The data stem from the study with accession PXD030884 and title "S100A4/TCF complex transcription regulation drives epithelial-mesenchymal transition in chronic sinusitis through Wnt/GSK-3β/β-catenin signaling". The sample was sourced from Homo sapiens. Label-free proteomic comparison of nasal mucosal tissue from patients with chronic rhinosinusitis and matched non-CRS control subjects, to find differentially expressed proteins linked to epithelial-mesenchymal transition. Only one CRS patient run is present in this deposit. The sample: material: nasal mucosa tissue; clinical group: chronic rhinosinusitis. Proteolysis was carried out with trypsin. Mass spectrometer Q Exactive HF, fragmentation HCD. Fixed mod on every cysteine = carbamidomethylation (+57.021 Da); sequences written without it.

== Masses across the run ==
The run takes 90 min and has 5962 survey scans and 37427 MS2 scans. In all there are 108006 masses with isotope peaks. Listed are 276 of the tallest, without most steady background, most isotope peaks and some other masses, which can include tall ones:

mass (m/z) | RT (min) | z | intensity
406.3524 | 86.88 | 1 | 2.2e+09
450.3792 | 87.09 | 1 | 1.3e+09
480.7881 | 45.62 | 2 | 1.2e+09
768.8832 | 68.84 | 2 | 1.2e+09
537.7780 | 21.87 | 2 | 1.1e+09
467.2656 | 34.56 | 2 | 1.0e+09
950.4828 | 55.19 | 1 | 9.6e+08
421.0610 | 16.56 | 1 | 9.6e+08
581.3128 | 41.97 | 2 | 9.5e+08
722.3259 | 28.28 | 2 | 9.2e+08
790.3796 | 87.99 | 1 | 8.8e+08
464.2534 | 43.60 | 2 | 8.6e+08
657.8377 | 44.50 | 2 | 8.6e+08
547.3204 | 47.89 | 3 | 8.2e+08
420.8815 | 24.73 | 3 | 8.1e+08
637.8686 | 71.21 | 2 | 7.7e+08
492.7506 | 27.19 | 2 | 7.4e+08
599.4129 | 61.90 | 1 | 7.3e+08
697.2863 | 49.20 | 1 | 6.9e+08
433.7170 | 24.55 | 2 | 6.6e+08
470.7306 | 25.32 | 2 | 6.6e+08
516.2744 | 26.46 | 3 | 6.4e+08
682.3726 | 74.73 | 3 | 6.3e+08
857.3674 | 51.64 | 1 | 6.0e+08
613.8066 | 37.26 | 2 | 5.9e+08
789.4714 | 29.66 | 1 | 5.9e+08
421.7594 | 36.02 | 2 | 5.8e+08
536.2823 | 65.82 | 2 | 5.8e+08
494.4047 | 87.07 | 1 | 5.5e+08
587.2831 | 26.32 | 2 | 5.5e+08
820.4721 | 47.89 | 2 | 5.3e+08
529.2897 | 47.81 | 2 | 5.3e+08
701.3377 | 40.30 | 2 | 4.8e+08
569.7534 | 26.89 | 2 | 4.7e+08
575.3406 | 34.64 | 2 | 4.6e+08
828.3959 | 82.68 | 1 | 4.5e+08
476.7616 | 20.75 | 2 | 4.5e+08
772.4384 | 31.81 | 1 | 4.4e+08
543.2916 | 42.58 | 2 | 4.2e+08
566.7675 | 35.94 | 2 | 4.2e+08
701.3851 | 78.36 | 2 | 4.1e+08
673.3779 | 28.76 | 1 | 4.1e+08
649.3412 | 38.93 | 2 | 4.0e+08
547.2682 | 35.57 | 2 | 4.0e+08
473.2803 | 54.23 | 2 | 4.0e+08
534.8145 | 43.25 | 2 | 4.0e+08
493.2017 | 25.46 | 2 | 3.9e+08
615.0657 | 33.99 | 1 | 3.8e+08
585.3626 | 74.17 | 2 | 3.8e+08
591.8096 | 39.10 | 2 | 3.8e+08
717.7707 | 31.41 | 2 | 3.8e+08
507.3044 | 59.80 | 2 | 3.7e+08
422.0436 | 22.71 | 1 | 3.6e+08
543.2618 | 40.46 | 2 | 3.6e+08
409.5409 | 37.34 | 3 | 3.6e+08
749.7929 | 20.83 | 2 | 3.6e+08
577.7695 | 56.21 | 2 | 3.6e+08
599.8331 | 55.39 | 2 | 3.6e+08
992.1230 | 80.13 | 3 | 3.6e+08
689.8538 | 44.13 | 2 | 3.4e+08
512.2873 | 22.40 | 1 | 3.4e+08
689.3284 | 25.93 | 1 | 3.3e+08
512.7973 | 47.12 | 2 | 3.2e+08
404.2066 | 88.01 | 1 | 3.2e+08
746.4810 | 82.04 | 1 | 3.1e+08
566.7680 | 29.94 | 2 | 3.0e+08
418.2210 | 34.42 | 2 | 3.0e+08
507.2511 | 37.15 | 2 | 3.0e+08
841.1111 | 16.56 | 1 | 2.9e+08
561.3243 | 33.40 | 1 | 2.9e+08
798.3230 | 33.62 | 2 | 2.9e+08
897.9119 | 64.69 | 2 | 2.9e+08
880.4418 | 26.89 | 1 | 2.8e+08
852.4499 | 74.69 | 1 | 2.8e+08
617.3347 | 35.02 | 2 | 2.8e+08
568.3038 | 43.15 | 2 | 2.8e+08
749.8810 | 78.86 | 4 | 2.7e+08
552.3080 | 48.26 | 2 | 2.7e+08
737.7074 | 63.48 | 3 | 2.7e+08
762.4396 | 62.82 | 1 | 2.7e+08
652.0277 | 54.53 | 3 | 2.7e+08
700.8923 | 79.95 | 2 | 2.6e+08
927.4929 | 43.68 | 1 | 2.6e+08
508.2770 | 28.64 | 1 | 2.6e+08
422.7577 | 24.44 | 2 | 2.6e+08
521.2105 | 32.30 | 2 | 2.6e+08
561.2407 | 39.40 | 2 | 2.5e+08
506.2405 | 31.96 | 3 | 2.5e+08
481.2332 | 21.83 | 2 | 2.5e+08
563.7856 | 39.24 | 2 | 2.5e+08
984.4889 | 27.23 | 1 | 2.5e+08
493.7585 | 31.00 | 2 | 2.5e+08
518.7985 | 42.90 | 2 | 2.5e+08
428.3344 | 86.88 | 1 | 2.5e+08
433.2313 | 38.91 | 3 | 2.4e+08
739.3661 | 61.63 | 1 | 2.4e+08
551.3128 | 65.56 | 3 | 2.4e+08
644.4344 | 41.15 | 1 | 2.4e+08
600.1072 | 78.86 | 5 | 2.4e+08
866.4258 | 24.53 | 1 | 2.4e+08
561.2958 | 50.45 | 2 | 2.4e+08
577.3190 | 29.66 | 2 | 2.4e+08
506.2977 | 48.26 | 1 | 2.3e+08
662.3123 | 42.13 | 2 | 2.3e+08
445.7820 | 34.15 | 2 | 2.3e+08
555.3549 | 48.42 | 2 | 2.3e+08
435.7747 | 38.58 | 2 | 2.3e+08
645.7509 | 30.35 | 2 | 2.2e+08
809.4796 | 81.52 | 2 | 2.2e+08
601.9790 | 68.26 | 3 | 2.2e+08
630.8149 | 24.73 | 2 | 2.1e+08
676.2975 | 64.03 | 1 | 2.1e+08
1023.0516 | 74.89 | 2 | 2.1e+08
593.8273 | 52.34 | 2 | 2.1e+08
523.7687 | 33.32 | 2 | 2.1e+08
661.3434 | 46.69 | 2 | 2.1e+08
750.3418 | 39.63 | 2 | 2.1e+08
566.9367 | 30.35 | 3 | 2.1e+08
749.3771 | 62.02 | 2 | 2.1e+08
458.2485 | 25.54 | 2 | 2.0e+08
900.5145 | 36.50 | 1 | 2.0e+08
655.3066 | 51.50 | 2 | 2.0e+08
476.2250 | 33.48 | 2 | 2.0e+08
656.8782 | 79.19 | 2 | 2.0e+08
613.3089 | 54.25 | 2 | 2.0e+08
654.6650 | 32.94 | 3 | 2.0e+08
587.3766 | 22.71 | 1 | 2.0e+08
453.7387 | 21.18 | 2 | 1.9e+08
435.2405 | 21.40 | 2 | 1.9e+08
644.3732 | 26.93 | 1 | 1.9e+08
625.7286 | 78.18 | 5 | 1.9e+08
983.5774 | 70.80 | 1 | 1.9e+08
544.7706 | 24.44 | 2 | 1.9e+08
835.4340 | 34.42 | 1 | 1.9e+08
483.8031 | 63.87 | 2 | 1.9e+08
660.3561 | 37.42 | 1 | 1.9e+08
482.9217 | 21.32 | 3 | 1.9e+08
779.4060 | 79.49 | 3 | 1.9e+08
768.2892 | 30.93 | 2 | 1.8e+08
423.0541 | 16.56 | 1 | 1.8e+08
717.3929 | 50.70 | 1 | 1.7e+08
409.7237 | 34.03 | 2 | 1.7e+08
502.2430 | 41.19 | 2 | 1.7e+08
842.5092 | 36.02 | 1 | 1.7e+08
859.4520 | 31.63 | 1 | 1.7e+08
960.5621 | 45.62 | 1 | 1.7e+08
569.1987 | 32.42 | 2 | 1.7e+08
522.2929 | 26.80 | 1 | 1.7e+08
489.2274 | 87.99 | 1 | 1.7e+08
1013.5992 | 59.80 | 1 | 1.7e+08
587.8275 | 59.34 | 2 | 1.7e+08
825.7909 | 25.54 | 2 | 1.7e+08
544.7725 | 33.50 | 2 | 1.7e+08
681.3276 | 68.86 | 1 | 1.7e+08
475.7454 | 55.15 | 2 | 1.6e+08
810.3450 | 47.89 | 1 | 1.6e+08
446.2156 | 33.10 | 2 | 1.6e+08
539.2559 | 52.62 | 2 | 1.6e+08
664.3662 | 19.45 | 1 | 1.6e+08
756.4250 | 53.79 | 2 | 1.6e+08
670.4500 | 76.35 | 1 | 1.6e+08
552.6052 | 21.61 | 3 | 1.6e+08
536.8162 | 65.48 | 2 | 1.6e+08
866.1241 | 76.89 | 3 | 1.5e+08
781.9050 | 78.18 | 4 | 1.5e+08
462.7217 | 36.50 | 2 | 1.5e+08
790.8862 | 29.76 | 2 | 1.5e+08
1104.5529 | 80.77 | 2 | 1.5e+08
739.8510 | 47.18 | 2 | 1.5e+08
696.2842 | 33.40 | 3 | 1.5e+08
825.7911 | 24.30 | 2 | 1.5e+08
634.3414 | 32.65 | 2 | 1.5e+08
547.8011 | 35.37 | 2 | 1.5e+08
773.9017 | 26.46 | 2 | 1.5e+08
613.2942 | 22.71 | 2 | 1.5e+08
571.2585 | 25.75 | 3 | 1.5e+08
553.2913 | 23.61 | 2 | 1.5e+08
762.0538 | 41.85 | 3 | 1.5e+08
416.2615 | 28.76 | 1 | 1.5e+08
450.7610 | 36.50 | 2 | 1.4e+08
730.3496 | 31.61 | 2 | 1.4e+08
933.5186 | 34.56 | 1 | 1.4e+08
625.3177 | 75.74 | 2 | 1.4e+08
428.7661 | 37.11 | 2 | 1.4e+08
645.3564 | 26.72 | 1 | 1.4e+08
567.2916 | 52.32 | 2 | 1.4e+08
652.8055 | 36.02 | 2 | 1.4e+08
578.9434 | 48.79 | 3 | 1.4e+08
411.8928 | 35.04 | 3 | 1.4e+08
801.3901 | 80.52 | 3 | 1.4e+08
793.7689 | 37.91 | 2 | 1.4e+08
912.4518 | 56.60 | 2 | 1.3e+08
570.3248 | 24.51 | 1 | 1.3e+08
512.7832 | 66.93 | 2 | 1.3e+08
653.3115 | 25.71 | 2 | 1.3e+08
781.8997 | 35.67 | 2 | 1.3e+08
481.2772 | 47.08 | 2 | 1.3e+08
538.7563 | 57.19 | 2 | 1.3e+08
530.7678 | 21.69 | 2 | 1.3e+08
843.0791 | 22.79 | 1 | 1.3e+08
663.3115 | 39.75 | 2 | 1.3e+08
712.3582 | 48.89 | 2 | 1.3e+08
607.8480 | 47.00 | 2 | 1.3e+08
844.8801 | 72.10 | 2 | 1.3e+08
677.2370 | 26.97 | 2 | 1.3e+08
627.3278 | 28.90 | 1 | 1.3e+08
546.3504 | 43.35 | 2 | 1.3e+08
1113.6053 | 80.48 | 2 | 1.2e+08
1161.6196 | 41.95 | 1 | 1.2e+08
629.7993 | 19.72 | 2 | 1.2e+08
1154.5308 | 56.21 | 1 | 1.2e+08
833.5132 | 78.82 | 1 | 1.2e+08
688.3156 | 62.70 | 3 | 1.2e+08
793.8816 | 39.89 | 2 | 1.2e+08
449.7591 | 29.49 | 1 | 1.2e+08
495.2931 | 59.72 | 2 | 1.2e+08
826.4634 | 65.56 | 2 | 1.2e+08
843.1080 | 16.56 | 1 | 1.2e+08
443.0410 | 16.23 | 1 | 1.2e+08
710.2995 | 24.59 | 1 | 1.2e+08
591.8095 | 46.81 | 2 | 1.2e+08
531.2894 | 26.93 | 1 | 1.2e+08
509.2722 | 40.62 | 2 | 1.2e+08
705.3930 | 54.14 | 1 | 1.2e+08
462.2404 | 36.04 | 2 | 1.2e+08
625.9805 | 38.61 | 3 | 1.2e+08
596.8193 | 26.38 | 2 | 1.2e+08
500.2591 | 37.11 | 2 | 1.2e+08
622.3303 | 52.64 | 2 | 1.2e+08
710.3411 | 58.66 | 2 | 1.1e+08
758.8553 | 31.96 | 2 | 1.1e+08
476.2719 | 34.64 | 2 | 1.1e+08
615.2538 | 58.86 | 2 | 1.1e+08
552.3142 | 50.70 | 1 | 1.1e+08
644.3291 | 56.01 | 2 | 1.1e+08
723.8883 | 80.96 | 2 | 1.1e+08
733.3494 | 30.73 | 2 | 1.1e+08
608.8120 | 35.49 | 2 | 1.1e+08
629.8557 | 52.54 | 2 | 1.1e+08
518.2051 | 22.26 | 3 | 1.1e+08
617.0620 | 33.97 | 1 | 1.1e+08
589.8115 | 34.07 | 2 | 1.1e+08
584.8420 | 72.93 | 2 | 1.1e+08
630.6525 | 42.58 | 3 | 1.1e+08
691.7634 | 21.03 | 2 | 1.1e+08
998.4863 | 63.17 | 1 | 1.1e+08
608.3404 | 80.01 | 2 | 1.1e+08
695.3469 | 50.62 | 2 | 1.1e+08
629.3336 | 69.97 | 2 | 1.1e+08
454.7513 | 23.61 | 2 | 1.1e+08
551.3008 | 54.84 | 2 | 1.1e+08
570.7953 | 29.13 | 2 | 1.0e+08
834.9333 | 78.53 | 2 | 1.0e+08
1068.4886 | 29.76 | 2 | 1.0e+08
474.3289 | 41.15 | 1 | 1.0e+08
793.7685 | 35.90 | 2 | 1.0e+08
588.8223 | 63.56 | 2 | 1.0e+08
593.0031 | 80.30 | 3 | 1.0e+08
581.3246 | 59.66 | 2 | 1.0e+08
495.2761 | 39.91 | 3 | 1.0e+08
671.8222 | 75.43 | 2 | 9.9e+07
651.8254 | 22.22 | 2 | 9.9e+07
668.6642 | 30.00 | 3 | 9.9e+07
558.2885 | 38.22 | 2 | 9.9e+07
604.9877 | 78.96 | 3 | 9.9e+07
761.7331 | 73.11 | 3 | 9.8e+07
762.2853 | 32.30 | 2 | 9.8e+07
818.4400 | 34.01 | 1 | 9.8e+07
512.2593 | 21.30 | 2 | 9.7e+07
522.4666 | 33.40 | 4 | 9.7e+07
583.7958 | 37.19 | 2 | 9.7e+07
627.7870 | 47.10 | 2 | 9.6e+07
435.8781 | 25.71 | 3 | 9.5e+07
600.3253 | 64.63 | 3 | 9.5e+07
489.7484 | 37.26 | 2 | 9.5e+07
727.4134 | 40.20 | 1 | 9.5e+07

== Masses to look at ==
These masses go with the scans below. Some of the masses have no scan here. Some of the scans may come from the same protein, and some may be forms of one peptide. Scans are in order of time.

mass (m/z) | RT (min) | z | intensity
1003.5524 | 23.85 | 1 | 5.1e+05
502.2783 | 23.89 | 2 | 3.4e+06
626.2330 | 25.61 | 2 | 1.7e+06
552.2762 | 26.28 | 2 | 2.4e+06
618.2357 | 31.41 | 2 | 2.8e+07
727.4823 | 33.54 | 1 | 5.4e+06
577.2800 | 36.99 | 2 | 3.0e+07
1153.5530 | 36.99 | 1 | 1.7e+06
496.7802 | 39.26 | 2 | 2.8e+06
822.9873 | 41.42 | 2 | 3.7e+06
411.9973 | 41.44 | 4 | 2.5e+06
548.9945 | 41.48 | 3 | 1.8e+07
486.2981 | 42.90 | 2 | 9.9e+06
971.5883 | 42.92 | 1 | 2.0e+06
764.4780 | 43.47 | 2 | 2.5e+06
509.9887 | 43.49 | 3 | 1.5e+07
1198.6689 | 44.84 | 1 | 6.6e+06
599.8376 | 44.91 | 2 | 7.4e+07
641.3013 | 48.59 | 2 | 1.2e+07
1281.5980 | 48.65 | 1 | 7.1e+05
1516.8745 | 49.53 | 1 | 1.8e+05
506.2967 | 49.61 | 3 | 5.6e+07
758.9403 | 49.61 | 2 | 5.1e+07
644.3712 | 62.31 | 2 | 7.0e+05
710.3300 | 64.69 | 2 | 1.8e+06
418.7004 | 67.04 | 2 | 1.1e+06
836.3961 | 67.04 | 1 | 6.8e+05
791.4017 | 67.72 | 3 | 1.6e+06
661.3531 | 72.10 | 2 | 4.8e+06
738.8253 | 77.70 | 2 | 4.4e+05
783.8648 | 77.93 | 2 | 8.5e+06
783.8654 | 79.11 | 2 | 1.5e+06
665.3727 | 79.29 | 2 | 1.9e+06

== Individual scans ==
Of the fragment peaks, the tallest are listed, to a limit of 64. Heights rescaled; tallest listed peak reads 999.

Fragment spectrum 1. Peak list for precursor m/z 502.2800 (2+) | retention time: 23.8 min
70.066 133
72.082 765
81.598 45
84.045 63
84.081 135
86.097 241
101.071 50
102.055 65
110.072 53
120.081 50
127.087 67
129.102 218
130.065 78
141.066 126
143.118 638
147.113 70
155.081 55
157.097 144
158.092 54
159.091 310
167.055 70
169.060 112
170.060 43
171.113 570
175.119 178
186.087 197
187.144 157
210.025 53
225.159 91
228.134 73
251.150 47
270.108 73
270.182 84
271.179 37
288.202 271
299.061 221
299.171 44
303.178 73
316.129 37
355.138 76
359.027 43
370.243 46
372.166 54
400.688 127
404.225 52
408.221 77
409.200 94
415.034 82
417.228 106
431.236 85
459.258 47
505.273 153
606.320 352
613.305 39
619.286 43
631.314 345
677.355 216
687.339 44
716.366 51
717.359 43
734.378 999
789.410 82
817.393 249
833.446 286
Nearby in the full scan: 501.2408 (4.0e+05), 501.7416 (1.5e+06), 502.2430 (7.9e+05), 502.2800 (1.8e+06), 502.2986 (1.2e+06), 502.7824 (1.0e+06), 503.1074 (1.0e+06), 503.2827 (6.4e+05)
Peptide call: GIVGATTTQR
P(correct): 99%
Next best: nothing close
Identified fragments:
y7 734.378
immonium V 72.082
a2 143.118
b2 171.113
y5 606.320
y8 833.446
immonium L/I 86.097
int(VG-CO) 129.102
y6 677.355
y1 175.119
y4 505.273
int(VG) 157.097
y8 2+ 417.228
b3 270.182
y8-H2O 2+ 408.221
y2 303.178
int(VGA) 228.134
immonium Q-NH3 84.045
y1-NH3 158.092
y3 404.225
y7-H2O 716.366
immonium Q 101.071
y7-NH3 717.359

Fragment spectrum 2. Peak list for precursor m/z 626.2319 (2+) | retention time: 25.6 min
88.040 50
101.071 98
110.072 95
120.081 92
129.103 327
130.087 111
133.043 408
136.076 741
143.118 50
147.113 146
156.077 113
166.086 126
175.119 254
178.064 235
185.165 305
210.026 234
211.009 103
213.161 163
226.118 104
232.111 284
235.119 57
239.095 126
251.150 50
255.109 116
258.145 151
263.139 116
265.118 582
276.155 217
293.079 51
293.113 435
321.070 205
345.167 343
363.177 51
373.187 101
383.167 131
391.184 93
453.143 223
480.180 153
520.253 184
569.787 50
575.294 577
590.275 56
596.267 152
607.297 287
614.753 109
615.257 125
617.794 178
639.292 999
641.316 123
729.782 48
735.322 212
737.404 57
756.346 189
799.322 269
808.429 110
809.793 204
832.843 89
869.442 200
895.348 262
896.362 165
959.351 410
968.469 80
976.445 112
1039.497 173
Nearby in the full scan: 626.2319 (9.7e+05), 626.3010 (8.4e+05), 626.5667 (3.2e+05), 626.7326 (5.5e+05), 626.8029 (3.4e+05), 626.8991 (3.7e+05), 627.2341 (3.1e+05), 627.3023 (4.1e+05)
Peptide call: YECCP[+15.9949]GYMR
P(correct): 85%
Next best: YECCPGYM[+15.9949]R, probability 10%
The site of the modification is ambiguous.
Identified fragments under the best match:
y5 639.292
immonium Y 136.076
a2 265.118
b2 293.113
y7 959.351
immonium C(cam) 133.043
y6 799.322
y1 175.119
b3 453.143
y7 2+ 480.180

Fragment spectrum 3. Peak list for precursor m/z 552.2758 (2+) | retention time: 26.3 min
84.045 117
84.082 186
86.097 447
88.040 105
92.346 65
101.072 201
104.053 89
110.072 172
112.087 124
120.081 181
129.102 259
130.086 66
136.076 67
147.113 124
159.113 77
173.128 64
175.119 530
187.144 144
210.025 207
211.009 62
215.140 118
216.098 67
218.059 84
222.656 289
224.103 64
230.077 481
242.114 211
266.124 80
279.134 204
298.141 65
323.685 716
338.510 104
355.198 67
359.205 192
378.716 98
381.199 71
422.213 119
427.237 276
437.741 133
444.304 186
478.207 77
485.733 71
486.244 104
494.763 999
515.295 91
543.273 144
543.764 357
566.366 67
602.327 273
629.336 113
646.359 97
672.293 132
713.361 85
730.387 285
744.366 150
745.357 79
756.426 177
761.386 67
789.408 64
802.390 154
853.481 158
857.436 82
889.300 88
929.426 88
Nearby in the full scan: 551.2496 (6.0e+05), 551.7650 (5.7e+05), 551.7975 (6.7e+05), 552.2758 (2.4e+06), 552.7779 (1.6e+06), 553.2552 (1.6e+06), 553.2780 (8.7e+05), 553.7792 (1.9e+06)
Peptide call: DNLDSDIRR
P(correct): 99%
Next best: nothing close
Identified fragments:
y8 2+ 494.763
y5 2+ 323.685
y1 175.119
b2 230.077
immonium L/I 86.097
p-NH3 2+ 543.764
y3 444.304
y6-NH3 744.366
p-H2O 2+ 543.273
y7 2+ 437.741
immonium R-NH3 112.087
y5-NH3 629.336
a1 88.040
y8-NH3 2+ 486.244
y5 646.359
b8 929.426
y6 2+ 381.199
y6 761.386

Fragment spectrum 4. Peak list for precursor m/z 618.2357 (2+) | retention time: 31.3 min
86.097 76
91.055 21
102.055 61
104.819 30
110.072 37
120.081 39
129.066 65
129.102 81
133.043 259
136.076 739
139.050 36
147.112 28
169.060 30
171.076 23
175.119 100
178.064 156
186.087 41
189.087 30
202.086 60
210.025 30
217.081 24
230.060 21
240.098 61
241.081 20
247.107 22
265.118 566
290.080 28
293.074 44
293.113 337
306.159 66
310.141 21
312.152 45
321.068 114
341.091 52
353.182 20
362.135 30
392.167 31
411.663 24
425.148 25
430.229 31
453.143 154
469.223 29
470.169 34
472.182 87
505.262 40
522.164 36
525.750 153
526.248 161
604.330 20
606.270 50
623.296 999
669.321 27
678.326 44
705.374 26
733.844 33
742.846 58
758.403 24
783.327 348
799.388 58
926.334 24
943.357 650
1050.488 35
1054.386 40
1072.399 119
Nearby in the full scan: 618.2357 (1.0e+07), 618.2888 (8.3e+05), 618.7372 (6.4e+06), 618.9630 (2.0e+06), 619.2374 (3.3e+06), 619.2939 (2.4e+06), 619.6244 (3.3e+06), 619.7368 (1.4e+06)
Compared with scan 2, this peptide measures about 15.99 Da lighter. The peaks in common include that scan's b2, b3 and y1. Shifted by that mass, divided by the ion's charge: scan 2's y5 to 623.296, y6 to 783.327, y7 to 943.357, y7 2+ to 472.182.
Peptide call: YECCPGYMR
P(correct): 99%
Next best: nothing close
Identified fragments:
y5 623.296
immonium Y 136.076
y7 943.357
a2 265.118
y6 783.327
b2 293.113
immonium C(cam) 133.043
y4 526.248
b3 453.143
y8 1072.399
int(CC) 321.068
y1 175.119
y7 2+ 472.182
y2 306.159
immonium E 102.055
y5-NH3 606.270
y5 2+ 312.152
int(CC-CO) 293.074
y8-H2O 1054.386
y6 2+ 392.167
y3 469.223
int(EC) 290.080
a3 425.148
y7-NH3 926.334

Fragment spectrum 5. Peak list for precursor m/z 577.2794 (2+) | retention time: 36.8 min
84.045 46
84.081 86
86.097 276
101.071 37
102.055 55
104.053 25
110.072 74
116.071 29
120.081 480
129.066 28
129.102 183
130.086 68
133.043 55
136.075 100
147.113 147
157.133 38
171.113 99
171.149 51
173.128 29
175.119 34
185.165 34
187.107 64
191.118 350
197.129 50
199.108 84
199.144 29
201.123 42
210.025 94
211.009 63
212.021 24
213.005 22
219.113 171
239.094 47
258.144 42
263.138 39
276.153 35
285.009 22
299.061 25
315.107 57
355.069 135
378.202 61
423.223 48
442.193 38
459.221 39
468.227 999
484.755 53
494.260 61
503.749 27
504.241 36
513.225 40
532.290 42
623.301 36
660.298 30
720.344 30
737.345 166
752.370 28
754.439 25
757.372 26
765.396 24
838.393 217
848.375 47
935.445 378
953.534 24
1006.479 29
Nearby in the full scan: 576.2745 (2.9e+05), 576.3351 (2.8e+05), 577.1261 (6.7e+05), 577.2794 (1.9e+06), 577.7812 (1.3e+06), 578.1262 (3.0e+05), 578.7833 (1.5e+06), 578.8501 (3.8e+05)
Peptide call: FAPTNEAFEK
P(correct): 99%
Next best: nothing close
Identified fragments:
y8 2+ 468.227
immonium F 120.081
y8 935.445
a2 191.118
y7 838.393
y1-H2O 129.102
b2 219.113
y6 737.345
y1 147.113
int(PT-CO) 171.113
immonium K-NH3 84.081
int(PT) 199.108
y1-NH3 130.086
y4 494.260
immonium E 102.055
y3 423.223
immonium E-H2O 84.045
y2-H2O 258.144
y8-H2O 2+ 459.221
int(PTNE) 442.193
y5 623.301
y2 276.153
b6 660.298
y9 1006.479
y9 2+ 503.749

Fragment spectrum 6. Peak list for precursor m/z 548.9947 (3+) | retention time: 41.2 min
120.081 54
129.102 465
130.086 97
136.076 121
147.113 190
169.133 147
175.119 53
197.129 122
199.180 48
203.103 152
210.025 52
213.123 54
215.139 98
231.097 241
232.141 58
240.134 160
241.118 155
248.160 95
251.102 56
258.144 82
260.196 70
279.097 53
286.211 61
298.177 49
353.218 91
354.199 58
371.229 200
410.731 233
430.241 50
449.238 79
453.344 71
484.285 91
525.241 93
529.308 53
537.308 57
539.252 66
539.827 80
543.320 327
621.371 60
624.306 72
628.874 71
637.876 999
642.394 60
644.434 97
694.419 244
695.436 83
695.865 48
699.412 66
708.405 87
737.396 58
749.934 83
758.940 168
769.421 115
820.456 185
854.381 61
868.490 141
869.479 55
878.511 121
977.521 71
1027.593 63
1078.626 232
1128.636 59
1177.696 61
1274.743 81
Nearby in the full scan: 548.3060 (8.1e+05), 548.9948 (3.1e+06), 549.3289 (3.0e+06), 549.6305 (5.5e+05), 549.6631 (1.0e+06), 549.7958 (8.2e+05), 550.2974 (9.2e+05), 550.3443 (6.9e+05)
Peptide call: KEIPVTVYRPTLTK
P(correct): 99%
Next best: nothing close
Identified fragments:
y11 2+ 637.876
y1-H2O 129.102
p-NH3 3+ 543.320
y12 2+ 694.419
y9 1078.626
b3 371.229
y1 147.113
y13 2+ 758.940
b2-H2O 240.134
b2-NH3 241.118
int(PV-CO) 169.133
int(PV) 197.129
immonium Y 136.076
y7 878.511
int(TL) 215.139
y1-NH3 130.086
y2 248.160
b3-H2O 353.218
b13 2+ 749.934
b2 258.144
y11 1274.743
y11-H2O 2+ 628.874
b12 2+ 699.412
y10 1177.696
b3-NH3 354.199
int(PVT) 298.177

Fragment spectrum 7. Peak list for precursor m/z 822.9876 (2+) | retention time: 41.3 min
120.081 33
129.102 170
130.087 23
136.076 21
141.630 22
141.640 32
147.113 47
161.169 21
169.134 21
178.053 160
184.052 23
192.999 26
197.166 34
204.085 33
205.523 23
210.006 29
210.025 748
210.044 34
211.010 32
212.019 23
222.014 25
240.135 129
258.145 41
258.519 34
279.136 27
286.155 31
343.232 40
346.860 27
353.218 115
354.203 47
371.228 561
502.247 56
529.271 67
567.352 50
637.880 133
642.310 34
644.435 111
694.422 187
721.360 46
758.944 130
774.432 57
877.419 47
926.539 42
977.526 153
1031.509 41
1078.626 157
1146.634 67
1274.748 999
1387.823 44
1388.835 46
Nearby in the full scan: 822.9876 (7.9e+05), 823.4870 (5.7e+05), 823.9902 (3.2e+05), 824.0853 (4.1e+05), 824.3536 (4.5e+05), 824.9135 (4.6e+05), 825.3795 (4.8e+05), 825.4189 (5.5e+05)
Same neutral mass as scan 6, in a different charge state and at about the same time. Shared peaks include that scan's b2, b3, y1, y9, y11, y11 2+, y12 2+ and y13 2+.
Peptide call: KEIPVTVYRPTLTK
P(correct): 90%
Next best: nothing close
Identified fragments:
y11 1274.748
b3 371.228
y12 2+ 694.422
y1-H2O 129.102
y9 1078.626
y11 2+ 637.880
y13 2+ 758.944
b2-H2O 240.135
b3-H2O 353.218
b5 567.352
b3-NH3 354.203
y1 147.113
y12 isotope 1388.835
y12 1387.823
b2 258.145
a3 343.232
y1-NH3 130.087
immonium Y 136.076

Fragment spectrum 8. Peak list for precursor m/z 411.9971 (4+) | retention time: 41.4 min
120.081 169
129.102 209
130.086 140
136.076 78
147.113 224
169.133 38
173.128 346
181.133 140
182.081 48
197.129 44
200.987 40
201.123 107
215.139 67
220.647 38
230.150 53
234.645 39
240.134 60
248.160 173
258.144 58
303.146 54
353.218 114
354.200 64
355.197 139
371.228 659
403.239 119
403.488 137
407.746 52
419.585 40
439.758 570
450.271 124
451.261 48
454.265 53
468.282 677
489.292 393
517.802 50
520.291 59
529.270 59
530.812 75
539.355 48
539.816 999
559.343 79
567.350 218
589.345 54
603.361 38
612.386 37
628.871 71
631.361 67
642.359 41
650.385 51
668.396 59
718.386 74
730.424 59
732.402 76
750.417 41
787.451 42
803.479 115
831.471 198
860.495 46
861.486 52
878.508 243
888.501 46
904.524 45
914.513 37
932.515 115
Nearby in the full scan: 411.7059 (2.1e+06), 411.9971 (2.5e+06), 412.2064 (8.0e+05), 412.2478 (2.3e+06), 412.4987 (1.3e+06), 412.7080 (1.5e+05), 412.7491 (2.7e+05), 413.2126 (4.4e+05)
Same neutral mass as scan 7, at another charge and at about the same time. Shared peaks include scan 7's b2, b3, b5 and y1.
Peptide call: KEIPVTVYRPTLTK
P(correct): 99%
Next best: nothing close
Identified fragments:
y9 2+ 539.816
b4 468.282
b3 371.228
y7 2+ 439.758
y8 2+ 489.292
int(VT-CO) 173.128
y7 878.508
y1 147.113
b5 567.350
y1-H2O 129.102
y2 248.160
y1-NH3 130.086
b4-H2O 450.271
b3-H2O 353.218
int(VT) 201.123
y5 559.343
immonium Y 136.076
y9-H2O 2+ 530.812
y11-H2O 2+ 628.871
int(TL) 215.139
b3-NH3 354.200
b2-H2O 240.134
b6 668.396
int(TVYR) 520.291
b2 258.144
y10 2+ 589.345
a2 230.150
y7-NH3 861.486
b6-H2O 650.385
a5 539.355
y7-H2O 860.495
int(PV) 197.129
b4 2+ 234.645
int(PV-CO) 169.133

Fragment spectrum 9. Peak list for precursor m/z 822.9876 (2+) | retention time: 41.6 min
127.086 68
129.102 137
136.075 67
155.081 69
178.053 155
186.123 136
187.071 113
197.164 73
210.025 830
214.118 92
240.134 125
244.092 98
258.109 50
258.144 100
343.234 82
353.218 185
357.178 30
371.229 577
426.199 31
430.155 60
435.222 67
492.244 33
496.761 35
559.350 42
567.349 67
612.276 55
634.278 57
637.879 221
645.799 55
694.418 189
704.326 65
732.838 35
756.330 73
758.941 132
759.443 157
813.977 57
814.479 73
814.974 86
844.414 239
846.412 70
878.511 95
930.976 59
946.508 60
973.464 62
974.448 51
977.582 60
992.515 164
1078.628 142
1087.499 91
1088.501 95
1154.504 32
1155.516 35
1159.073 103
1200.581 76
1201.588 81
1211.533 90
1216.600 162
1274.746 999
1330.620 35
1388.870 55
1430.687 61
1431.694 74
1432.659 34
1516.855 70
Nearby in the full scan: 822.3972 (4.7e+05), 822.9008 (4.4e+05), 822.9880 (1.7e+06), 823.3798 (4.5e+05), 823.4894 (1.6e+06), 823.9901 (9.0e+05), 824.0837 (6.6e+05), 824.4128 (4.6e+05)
Same precursor as scan 7 and at about the same time. Shared peaks include that scan's b2, b3, b5, y9, y11, y11 2+, y12 2+ and y13 2+.
Peptide call: KEIPVTVYRPTLTK
P(correct): 99%
Next best: nothing close
Identified fragments:
y11 1274.746
b3 371.229
y11 2+ 637.879
y12 2+ 694.418
b3-H2O 353.218
y13 2+ isotope 759.443
y9 1078.628
y1-H2O 129.102
y13 2+ 758.941
b2-H2O 240.134
b2 258.144
y7 878.511
p-NH3 2+ isotope 814.974
a3 343.234
p-NH3 2+ 814.479
y13 1516.855
immonium Y 136.075
b5 567.349
y8 977.582
p-H2O 2+ 813.977
y5 559.350

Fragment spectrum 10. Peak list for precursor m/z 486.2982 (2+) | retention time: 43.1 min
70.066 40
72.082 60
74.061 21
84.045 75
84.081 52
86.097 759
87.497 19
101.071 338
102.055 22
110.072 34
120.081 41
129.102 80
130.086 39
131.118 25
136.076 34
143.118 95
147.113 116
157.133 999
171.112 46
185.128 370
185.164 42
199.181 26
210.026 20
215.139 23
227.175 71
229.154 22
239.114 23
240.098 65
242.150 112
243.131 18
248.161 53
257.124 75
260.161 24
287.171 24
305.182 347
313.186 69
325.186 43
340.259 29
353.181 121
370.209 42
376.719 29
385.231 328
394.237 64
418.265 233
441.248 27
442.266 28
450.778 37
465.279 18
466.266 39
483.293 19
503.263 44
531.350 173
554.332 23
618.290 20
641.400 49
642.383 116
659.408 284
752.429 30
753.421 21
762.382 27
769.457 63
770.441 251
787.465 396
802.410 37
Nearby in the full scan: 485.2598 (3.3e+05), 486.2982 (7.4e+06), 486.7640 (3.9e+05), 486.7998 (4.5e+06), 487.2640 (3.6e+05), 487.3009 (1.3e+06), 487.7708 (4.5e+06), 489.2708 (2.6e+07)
Peptide call: ALQQILGTK
P(correct): 99%
Next best: nothing close
Identified fragments:
a2 157.133
immonium L/I 86.097
y7 787.465
b2 185.128
y3 305.182
immonium Q 101.071
y7-H2O 2+ 385.231
y6 659.408
y7-NH3 770.441
y4 418.265
y5 531.350
y1 147.113
y6-NH3 642.383
int(LQ) 242.150
int(LG-CO) 143.118
y1-H2O 129.102
int(QQ) 257.124
immonium Q-NH3 84.045
int(IL) 227.175
b3 313.186
y7 2+ 394.237
y7-H2O 769.457
y2 248.161
immonium K-NH3 84.081
y6-H2O 641.400
int(LG) 171.112
int(LQQ) 370.209
y1-NH3 130.086
y8 2+ 450.778
y8-NH3 2+ 442.266
b4 441.248
int(IL-CO) 199.181
y3-H2O 287.171
b5 554.332
immonium T 74.061
int(LQQI) 483.293

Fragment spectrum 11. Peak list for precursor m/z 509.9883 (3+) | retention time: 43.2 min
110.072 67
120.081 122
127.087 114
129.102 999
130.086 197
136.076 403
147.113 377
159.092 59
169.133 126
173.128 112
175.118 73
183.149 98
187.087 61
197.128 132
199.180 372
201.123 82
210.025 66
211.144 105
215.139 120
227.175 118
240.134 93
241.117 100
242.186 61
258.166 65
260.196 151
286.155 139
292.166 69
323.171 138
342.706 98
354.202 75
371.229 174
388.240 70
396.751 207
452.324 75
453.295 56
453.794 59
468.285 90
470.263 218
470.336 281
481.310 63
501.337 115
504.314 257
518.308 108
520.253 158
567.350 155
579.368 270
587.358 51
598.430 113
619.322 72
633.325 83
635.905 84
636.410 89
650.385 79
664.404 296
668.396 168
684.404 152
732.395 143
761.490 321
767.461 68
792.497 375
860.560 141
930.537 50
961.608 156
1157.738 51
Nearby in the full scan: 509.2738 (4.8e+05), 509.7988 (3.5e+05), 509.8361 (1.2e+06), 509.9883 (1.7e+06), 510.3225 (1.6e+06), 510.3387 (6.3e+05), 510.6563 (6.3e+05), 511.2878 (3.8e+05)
Peptide call: KEIPVTVYKPIIK
P(correct): 99%
Next best: nothing close
Identified fragments:
y1-H2O 129.102
immonium Y 136.076
y1 147.113
int(II-CO) 199.180
y6 761.490
y4 470.336
y10 2+ 579.368
p-NH3 3+ 504.314
y1-NH3 130.086
b3 371.229
b6 668.396
y8 961.608
b5 567.350
y2 260.196
y7 860.560
int(PV) 197.128
int(PV-CO) 169.133
int(II) 227.175
y5 598.430
int(VT-CO) 173.128
int(IP) 211.144
b2-NH3 241.117
int(IP-CO) 183.149
b2-H2O 240.134
b4 468.285
y11 2+ isotope 636.410
y11 2+ 635.905
int(VT) 201.123
b6-H2O 650.385
y4-H2O 452.324
b3-NH3 354.202
int(YK) 292.166
b7 767.461
y8 2+ 481.310
y2-H2O 242.186
y10 1157.738
b8 930.537

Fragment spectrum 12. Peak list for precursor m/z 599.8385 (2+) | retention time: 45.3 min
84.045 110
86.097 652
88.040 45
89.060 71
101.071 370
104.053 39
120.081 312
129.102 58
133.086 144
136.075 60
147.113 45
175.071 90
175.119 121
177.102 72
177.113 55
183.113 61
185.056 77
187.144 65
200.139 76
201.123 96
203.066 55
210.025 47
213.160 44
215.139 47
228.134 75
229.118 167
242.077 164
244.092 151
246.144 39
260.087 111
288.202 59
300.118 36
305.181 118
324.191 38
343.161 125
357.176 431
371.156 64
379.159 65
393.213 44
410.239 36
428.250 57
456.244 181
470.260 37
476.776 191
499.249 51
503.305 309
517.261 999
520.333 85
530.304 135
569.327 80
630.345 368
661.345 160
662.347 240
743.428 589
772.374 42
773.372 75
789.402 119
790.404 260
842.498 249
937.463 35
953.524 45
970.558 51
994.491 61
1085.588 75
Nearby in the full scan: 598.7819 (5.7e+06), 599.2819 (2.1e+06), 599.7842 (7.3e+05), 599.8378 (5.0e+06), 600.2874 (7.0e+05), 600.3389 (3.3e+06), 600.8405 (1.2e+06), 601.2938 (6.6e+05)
Peptide call: IDQVLIPDSAK
P(correct): 99%
Next best: nothing close
Identified fragments:
y5 517.261
immonium L/I 86.097
y7 743.428
b3 357.176
immonium Q 101.071
y6 630.345
y8 842.498
y9-H2O 2+ 476.776
b4 456.244
b2 229.118
int(DQ) 244.092
int(DQV) 343.161
y3 305.181
immonium Q-NH3 84.045
a2 201.123
int(DS-CO) 175.071
b5 569.327
int(DS-H2O) 185.056
y2-H2O 200.139
int(QV) 228.134
y10 1085.588
int(PDSA) 371.156
y1-H2O 129.102
a4 428.250
int(DS) 203.066
y5-H2O 499.249
y9 970.558
y9-NH3 953.524
y1 147.113
immonium D 88.040
int(VL) 213.160
int(PDS) 300.118

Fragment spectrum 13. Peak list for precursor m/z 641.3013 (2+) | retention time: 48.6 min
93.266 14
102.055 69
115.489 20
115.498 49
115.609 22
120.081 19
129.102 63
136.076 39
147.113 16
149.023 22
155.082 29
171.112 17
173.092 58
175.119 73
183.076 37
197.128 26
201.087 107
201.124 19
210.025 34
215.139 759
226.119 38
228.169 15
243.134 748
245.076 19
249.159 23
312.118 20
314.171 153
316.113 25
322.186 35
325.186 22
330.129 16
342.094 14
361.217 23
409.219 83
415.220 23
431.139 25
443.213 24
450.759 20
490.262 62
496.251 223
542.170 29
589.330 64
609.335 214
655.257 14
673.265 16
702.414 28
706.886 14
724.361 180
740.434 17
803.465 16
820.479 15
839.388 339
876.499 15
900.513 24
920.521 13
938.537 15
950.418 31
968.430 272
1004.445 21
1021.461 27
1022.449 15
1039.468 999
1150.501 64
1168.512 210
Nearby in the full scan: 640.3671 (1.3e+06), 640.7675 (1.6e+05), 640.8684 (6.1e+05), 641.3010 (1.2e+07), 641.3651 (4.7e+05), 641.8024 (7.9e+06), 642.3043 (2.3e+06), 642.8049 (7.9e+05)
Peptide call: IEAEDDLSSFR
P(correct): 99%
Next best: nothing close
Identified fragments:
y9 1039.468
a2 215.139
b2 243.134
y7 839.388
y8 968.430
y4 496.251
y5 609.335
y10 1168.512
y6 724.361
b3 314.171
int(EA) 201.087
y3 409.219
y1 175.119
immonium E 102.055
y10-H2O 1150.501
int(EA-CO) 173.092
int(EA-H2O) 183.076
y2 322.186
y8-H2O 950.418
y9-H2O 1021.461
int(AED) 316.113
int(AEDD) 431.139
b4 443.213
a4 415.220
int(EAE-H2O) 312.118
int(LS) 201.124
int(ED) 245.076
immonium F 120.081
b6 673.265
int(EAE) 330.129
y9-NH3 1022.449
b6-H2O 655.257

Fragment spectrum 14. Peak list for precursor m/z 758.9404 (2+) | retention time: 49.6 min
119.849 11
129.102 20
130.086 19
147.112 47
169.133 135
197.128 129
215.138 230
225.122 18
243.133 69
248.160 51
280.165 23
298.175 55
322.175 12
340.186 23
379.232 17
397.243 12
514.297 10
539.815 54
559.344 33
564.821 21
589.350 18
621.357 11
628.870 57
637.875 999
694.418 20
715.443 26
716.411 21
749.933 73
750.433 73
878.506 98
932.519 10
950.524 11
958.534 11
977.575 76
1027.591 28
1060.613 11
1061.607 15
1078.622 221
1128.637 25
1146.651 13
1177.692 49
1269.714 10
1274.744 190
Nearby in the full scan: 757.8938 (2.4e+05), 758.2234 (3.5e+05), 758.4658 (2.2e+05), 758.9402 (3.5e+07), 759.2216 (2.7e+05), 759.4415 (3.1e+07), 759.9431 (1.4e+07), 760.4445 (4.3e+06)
Relative to scan 8, this peptide measures about 128.09 Da lighter. Shared peaks include that scan's y1, y2, y5, y7, y9 2+ and y10 2+. Shifted by that mass: that scan's b3 to 243.133 (b2 here), b4 to 340.186 (b3 here).
Peptide call: EIPVTVYRPTLTK
P(correct): 99%
Next best: nothing close
Identified fragments:
y11 2+ 637.875
a2 215.138
y9 1078.622
y11 1274.744
int(PV-CO) 169.133
int(PV) 197.128
y7 878.506
y8 977.575
p-H2O 2+ isotope 750.433
p-H2O 2+ 749.933
b2 243.133
y11-H2O 2+ 628.870
int(PVT) 298.175
y9 2+ 539.815
y2 248.160
y10 1177.692
y1 147.112
y5 559.344
y6 715.443
int(PVT-H2O) 280.165
b3 340.186
int(PVTVYR) 716.411
y1-H2O 129.102
y12 2+ 694.418
y1-NH3 130.086
y10 2+ 589.350
b2-H2O 225.122
int(PVTV) 397.243
b3-H2O 322.175
y9-H2O 1060.613
b6-H2O 621.357
b8 958.534
b11 1269.714

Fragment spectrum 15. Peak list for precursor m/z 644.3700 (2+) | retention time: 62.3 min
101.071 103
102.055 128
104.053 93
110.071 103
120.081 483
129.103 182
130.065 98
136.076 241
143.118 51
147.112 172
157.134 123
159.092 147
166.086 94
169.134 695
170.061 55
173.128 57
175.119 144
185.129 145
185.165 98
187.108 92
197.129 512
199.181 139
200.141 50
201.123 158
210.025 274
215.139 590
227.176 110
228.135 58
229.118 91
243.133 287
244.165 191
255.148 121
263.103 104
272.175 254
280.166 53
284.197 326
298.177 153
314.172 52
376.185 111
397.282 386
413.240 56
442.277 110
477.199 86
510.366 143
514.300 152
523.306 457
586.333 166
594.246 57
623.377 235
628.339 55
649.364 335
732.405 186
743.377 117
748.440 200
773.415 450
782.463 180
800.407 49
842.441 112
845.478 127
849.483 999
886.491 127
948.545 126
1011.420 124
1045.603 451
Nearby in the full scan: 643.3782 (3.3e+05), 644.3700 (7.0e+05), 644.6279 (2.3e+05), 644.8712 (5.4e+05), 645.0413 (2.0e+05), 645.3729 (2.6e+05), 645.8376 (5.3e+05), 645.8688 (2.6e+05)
Compared with scan 14, the neutral mass is about 229.14 Da lighter. The peaks in common include that scan's b2. Shifted by that mass: that scan's y7 to 649.364 (y5 here), y8 to 748.440 (y6 here), y9 to 849.483 (y7 here), y10 to 948.545 (y8 here), y11 to 1045.603 (y9 here).
Peptide call: EIPVTVYRPTL
P(correct): 99%
Next best: nothing close
Identified fragments:
y7 849.483
a2 215.139
y9 2+ 523.306
y9 1045.603
y5 649.364
b2 243.133
immonium Y 136.076
y6 748.440
int(PVT) 298.177
y9-H2O 2+ 514.300
a1 102.055
y8 948.545
int(PVT-H2O) 280.166

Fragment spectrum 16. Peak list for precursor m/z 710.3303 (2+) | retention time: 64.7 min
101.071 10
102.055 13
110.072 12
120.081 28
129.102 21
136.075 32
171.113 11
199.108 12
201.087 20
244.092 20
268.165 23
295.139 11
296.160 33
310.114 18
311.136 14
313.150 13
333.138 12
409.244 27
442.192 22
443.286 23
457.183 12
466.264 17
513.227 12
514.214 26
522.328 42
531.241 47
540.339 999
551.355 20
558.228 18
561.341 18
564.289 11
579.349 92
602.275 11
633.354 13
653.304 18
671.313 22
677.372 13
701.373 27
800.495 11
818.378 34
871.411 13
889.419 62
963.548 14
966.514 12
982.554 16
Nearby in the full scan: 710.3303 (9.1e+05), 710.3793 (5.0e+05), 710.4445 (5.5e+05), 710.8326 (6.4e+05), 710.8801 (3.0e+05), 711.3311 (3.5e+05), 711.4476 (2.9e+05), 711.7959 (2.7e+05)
Peptide call: DGHFTLFAPTNEA
P(correct): 99%
Next best: nothing close
Identified fragments:
b8 889.419
y5 531.241
b7 818.378
immonium F 120.081
y5-NH3 514.214
b6 671.313
y2-H2O 201.087
b5 558.228
b3 310.114
b6-H2O 653.304
b8-H2O 871.411
immonium E 102.055
y3 333.138
y5-H2O 513.227
b4 457.183
immonium H 110.072
y6 602.275

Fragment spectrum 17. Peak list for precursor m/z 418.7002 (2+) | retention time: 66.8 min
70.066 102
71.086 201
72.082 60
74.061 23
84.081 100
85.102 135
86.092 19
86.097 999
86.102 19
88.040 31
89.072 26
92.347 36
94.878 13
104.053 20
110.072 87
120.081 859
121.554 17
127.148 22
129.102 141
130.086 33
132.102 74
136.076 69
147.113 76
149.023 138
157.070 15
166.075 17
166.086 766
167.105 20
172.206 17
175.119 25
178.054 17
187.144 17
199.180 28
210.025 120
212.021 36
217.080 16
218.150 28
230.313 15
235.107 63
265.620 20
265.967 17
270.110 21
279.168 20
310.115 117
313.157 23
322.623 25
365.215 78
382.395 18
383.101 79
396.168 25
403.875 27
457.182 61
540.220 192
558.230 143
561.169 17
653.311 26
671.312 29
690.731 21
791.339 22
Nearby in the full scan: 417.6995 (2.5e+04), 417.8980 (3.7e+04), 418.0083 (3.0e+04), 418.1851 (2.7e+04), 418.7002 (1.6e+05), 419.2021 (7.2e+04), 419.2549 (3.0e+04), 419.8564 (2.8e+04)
Against scan 16, the neutral mass is about 583.26 Da lighter. Recurring here: that scan's b3, b4, b5 and b6.
Peptide call: DGHFTLF
P(correct): 85%
Next best: nothing close
Identified fragments:
immonium L/I 86.097
immonium F 120.081
y1 166.086
b5-H2O 540.220
b5 558.230
b3 310.115
immonium H 110.072
b4 457.182
a1 88.040
b6 671.312
immonium T 74.061
y2 279.168

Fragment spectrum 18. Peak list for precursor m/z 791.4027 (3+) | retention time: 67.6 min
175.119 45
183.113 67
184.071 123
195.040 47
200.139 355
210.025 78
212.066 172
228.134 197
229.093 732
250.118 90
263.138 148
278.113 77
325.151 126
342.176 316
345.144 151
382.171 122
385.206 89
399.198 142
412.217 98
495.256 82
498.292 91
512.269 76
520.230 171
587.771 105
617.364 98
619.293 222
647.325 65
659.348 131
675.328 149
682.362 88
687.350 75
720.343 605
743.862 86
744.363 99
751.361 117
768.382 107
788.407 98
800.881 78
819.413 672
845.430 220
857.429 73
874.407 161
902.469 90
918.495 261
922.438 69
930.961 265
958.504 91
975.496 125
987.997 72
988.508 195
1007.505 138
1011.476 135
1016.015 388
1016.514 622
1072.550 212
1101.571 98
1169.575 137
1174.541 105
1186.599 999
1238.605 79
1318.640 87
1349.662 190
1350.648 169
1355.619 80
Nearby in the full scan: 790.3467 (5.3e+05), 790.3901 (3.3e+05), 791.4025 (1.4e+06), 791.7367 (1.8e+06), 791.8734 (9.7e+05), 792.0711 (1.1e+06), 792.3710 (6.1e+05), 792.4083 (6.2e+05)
Peptide call: NNLGLFINHYPNGVVTVNCAR
P(correct): 99%
Next best: nothing close
Identified fragments:
b10 1186.599
b2 229.093
y7 819.413
y18 2+ isotope 1016.514
y6 720.343
y18 2+ 1016.015
int(NL-CO) 200.139
b3 342.176
y16 2+ 930.961
y5 619.293
y19 2+ 1072.550
int(NL) 228.134
y12 1349.662
b2-NH3 212.066
y4 520.230
y12 2+ 675.328
b4 399.198
y18-NH3 2+ 1007.505
b10-NH3 1169.575
b6 659.348
b3-NH3 325.151
y9 975.496
b4-NH3 382.171
b14-H2O 2+ 768.382
y13 2+ isotope 744.363
y13 2+ 743.862
b5-NH3 495.256
y14 2+ 800.881
b9 2+ 512.269
y15 2+ 857.429
y16-NH3 2+ 922.438
y1 175.119

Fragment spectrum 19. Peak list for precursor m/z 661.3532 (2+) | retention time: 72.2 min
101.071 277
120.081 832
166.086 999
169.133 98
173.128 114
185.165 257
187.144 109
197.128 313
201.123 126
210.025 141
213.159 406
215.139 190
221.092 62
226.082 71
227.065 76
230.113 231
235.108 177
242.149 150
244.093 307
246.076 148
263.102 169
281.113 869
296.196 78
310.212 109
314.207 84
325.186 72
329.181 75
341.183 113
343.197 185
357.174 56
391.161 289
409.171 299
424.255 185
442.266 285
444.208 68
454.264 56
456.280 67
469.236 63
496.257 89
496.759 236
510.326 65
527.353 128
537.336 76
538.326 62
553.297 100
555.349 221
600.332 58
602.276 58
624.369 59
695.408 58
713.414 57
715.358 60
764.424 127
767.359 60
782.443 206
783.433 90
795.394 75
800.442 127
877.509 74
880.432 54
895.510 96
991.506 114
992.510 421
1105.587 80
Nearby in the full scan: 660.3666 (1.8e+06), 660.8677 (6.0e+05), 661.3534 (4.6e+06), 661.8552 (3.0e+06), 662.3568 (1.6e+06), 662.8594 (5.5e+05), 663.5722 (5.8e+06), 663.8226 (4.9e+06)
Peptide call: VLTQIGTSIQDF
P(correct): 99%
Next best: nothing close
Identified fragments:
y1 166.086
y2 281.113
immonium F 120.081
b2 213.159
int(LT-H2O) 197.128
int(QD) 244.093
y3 409.171
y3-H2O 391.161
b4 442.266
immonium Q 101.071
a2 185.165
int(TQ) 230.113
b5 555.349
b8-H2O 782.443
int(LT) 215.139
b4-H2O 424.255
int(LTQ) 343.197
y2-H2O 263.102
int(QI) 242.149
a5 527.353
b8 800.442
int(SI) 201.123
int(SI-CO) 173.128
int(LT-CO) 187.144
b3 314.207
b3-H2O 296.196
b5-H2O 537.336
int(SIQ) 329.181
int(LTQ-H2O) 325.186
int(SIQD) 444.208
int(LTQI) 456.280
b5-NH3 538.326
y7 767.359
b7-H2O 695.408
b7 713.414
int(IQD) 357.174
y8 880.432

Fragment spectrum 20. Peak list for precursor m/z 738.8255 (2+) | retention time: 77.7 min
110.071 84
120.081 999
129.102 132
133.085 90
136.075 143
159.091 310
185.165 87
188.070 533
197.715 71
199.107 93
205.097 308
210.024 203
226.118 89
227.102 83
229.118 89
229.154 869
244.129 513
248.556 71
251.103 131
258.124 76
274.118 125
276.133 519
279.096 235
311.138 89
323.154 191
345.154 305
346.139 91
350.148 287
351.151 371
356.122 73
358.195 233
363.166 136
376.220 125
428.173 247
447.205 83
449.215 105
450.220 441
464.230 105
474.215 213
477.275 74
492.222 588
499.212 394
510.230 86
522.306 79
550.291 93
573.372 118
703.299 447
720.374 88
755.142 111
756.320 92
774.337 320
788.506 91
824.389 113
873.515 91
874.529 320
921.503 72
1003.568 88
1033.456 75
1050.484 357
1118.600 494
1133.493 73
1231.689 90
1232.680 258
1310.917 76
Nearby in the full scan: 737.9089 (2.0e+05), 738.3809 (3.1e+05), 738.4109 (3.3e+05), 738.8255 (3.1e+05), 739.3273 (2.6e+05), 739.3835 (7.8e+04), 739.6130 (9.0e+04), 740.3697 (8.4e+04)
Peptide call: GSFTYFAPSNEAW
P(correct): 80%
Next best: nothing close
Identified fragments:
immonium F 120.081
y2 276.133
b6 703.299
int(PSNEA) 499.212
b7 774.337
immonium W 159.091
y1 205.097
immonium Y 136.075
b3-H2O 274.118
b7-H2O 756.320
y2-H2O 258.124

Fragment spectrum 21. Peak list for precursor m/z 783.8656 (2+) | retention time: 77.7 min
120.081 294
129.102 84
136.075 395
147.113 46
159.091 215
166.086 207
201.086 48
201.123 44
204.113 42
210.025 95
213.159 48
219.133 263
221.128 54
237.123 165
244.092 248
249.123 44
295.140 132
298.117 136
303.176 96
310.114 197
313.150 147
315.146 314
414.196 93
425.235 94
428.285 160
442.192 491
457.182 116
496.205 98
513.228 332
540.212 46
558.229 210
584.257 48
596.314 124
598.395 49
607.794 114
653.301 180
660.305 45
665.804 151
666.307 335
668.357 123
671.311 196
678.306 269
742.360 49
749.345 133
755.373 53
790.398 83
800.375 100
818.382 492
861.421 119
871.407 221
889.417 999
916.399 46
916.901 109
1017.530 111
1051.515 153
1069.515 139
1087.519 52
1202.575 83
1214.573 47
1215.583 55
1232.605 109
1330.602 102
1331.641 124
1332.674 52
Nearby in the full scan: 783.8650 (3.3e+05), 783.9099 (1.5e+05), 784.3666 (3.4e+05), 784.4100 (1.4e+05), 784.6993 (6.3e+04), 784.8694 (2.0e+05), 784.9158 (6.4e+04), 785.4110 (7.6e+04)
Against scan 16, the neutral mass is about 147.07 Da heavier. Shared peaks include scan 16's b3, b4, b5, b6, b7 and b8. Shifted by that mass: scan 16's y5 to 678.306 (y6 here), y6 to 749.345 (y7 here).
Peptide call: DGHFTLFAPTNEAF
P(correct): 99%
Next best: nothing close
Identified fragments:
b8 889.417
b7 818.382
int(PTNE) 442.192
int(PTNEA) 513.228
immonium F 120.081
y6 678.306
int(NE) 244.092
b8-H2O 871.407
b5 558.229
y1 166.086
b3 310.114
b6 671.311
b6-H2O 653.301
y2 237.123
b12 2+ 665.804
int(PTN) 313.150
b10-H2O 1069.515
y7 749.345
int(PTN-H2O) 295.140
a8 861.421
b4 457.182
b12 1330.602
b7-H2O 800.375
int(FT-CO) 221.128
b10 1087.519
int(EA) 201.086
int(FT) 249.123

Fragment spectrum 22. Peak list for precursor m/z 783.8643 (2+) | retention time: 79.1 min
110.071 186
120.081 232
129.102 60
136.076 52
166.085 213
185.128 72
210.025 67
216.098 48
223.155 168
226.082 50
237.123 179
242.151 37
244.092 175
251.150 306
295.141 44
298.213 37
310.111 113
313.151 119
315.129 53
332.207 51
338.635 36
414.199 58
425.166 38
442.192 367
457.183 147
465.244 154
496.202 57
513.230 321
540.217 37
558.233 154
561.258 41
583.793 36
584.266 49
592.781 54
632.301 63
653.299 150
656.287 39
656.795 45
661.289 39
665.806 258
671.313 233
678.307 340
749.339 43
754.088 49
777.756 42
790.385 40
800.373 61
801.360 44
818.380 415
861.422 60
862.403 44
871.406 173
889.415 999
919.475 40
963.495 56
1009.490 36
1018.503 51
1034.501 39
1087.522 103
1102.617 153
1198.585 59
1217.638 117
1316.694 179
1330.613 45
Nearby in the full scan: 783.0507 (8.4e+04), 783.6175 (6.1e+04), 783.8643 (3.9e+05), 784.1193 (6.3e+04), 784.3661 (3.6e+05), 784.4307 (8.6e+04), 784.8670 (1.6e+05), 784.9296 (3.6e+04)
The same precursor as scan 21. The peaks in common include that scan's b8, b10, b12, b12 2+, y1, y2, y6 and y7.
Peptide call: DGHFTLFAPTNEAF
P(correct): 99%
Next best: nothing close
Identified fragments:
b8 889.415
b7 818.380
int(PTNE) 442.192
y6 678.307
int(PTNEA) 513.230
b12 2+ 665.806
b6 671.313
immonium F 120.081
y1 166.085
immonium H 110.071
y2 237.123
int(NE) 244.092
b8-H2O 871.406
b5 558.233
b6-H2O 653.299
b4 457.183
int(PTN) 313.151
b3 310.111
b10 1087.522
b7-H2O 800.373
a8 861.422
b11-NH3 2+ 592.781
int(NEA) 315.129
int(NE-H2O) 226.082
int(TN) 216.098
b12 1330.613
b12-H2O 2+ 656.795
int(PTN-H2O) 295.141
y7 749.339
a7 790.385
y6-NH3 661.289
b5-H2O 540.217
y9 1009.490

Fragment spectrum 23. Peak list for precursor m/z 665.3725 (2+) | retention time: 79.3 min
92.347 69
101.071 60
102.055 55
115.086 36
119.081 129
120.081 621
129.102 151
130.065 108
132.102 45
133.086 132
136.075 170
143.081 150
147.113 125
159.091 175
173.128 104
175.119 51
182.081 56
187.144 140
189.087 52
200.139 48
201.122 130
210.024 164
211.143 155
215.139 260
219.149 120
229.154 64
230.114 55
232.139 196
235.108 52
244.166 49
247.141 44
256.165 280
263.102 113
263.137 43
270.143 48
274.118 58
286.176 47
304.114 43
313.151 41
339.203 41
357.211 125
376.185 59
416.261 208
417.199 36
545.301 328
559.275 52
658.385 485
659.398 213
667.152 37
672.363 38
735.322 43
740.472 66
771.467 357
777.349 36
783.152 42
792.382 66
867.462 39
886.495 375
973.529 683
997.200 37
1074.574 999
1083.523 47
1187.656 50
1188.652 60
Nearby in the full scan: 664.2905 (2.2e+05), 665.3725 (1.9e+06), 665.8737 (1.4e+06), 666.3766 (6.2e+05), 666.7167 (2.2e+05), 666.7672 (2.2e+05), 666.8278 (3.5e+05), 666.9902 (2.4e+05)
Peptide call: AAITSDILEALGR
P(correct): 99%
Next best: nothing close
Identified fragments:
y10 1074.574
y9 973.529
y6 658.385
y8 886.495
y7 771.467
y5 545.301
b3 256.165
int(IT) 215.139
y4 416.261
y2 232.139
b2 143.081
int(IT-CO) 187.144
b4 357.211
y11 isotope 1188.652
immonium E 102.055
int(TS) 189.087
b6 559.275
y1 175.119
y11 1187.656
int(AIT) 286.176
int(TSD) 304.114
b4-H2O 339.203
int(ITSD) 417.199
a2 115.086

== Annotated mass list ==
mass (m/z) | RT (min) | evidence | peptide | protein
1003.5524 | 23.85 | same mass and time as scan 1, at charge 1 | GIVGATTTQR | POSTN
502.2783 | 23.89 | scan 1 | GIVGATTTQR | POSTN
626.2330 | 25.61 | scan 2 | YECCP[+15.9949]GYMR (site uncertain) | POSTN
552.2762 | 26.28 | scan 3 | DNLDSDIRR | POSTN
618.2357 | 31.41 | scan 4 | YECCPGYMR | POSTN
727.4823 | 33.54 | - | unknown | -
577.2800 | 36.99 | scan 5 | FAPTNEAFEK | POSTN
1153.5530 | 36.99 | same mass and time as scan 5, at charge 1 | FAPTNEAFEK | POSTN
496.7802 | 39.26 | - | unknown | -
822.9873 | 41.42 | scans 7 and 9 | KEIPVTVYRPTLTK | a variant or close relative of POSTN
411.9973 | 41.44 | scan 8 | KEIPVTVYRPTLTK | a variant or close relative of POSTN
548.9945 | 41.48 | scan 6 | KEIPVTVYRPTLTK | a variant or close relative of POSTN
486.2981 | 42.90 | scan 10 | ALQQILGTK | POSTN
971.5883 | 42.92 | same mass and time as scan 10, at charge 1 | ALQQILGTK | POSTN
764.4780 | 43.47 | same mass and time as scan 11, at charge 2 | KEIPVTVYKPIIK | a variant or close relative of POSTN
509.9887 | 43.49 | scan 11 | KEIPVTVYKPIIK | a variant or close relative of POSTN
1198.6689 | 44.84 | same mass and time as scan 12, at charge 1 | IDQVLIPDSAK | POSTN
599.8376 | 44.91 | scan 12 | IDQVLIPDSAK | POSTN
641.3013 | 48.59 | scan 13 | IEAEDDLSSFR | POSTN
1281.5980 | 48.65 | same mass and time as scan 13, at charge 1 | IEAEDDLSSFR | POSTN
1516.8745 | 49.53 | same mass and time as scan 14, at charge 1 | EIPVTVYRPTLTK | a variant or close relative of POSTN
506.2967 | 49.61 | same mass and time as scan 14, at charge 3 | EIPVTVYRPTLTK | a variant or close relative of POSTN
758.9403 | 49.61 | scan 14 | EIPVTVYRPTLTK | a variant or close relative of POSTN
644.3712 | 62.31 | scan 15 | EIPVTVYRPTL | a variant or close relative of POSTN
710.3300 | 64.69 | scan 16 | DGHFTLFAPTNEA | POSTN
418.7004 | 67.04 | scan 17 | DGHFTLF | POSTN
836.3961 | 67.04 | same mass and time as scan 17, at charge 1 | DGHFTLF | POSTN
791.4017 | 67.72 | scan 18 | NNLGLFINHYPNGVVTVNCAR | POSTN
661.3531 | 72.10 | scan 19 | VLTQIGTSIQDF | POSTN
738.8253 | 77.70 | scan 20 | GSFTYFAPSNEAW (uncertain) | POSTN, if the peptide is right
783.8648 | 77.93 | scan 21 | DGHFTLFAPTNEAF | POSTN
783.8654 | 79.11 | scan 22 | DGHFTLFAPTNEAF | POSTN
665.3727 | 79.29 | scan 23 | AAITSDILEALGR | POSTN

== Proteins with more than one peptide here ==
- Scans 1, 2, 3, 4, 5, 6, 7, 8, 9, 10, 11, 12, 13, 14, 15, 16, 17, 18, 19, 21, 22 and 23: 17 peptides of Periostin (POSTN, Q15063) or of its close relatives. Scan 20 may belong here too.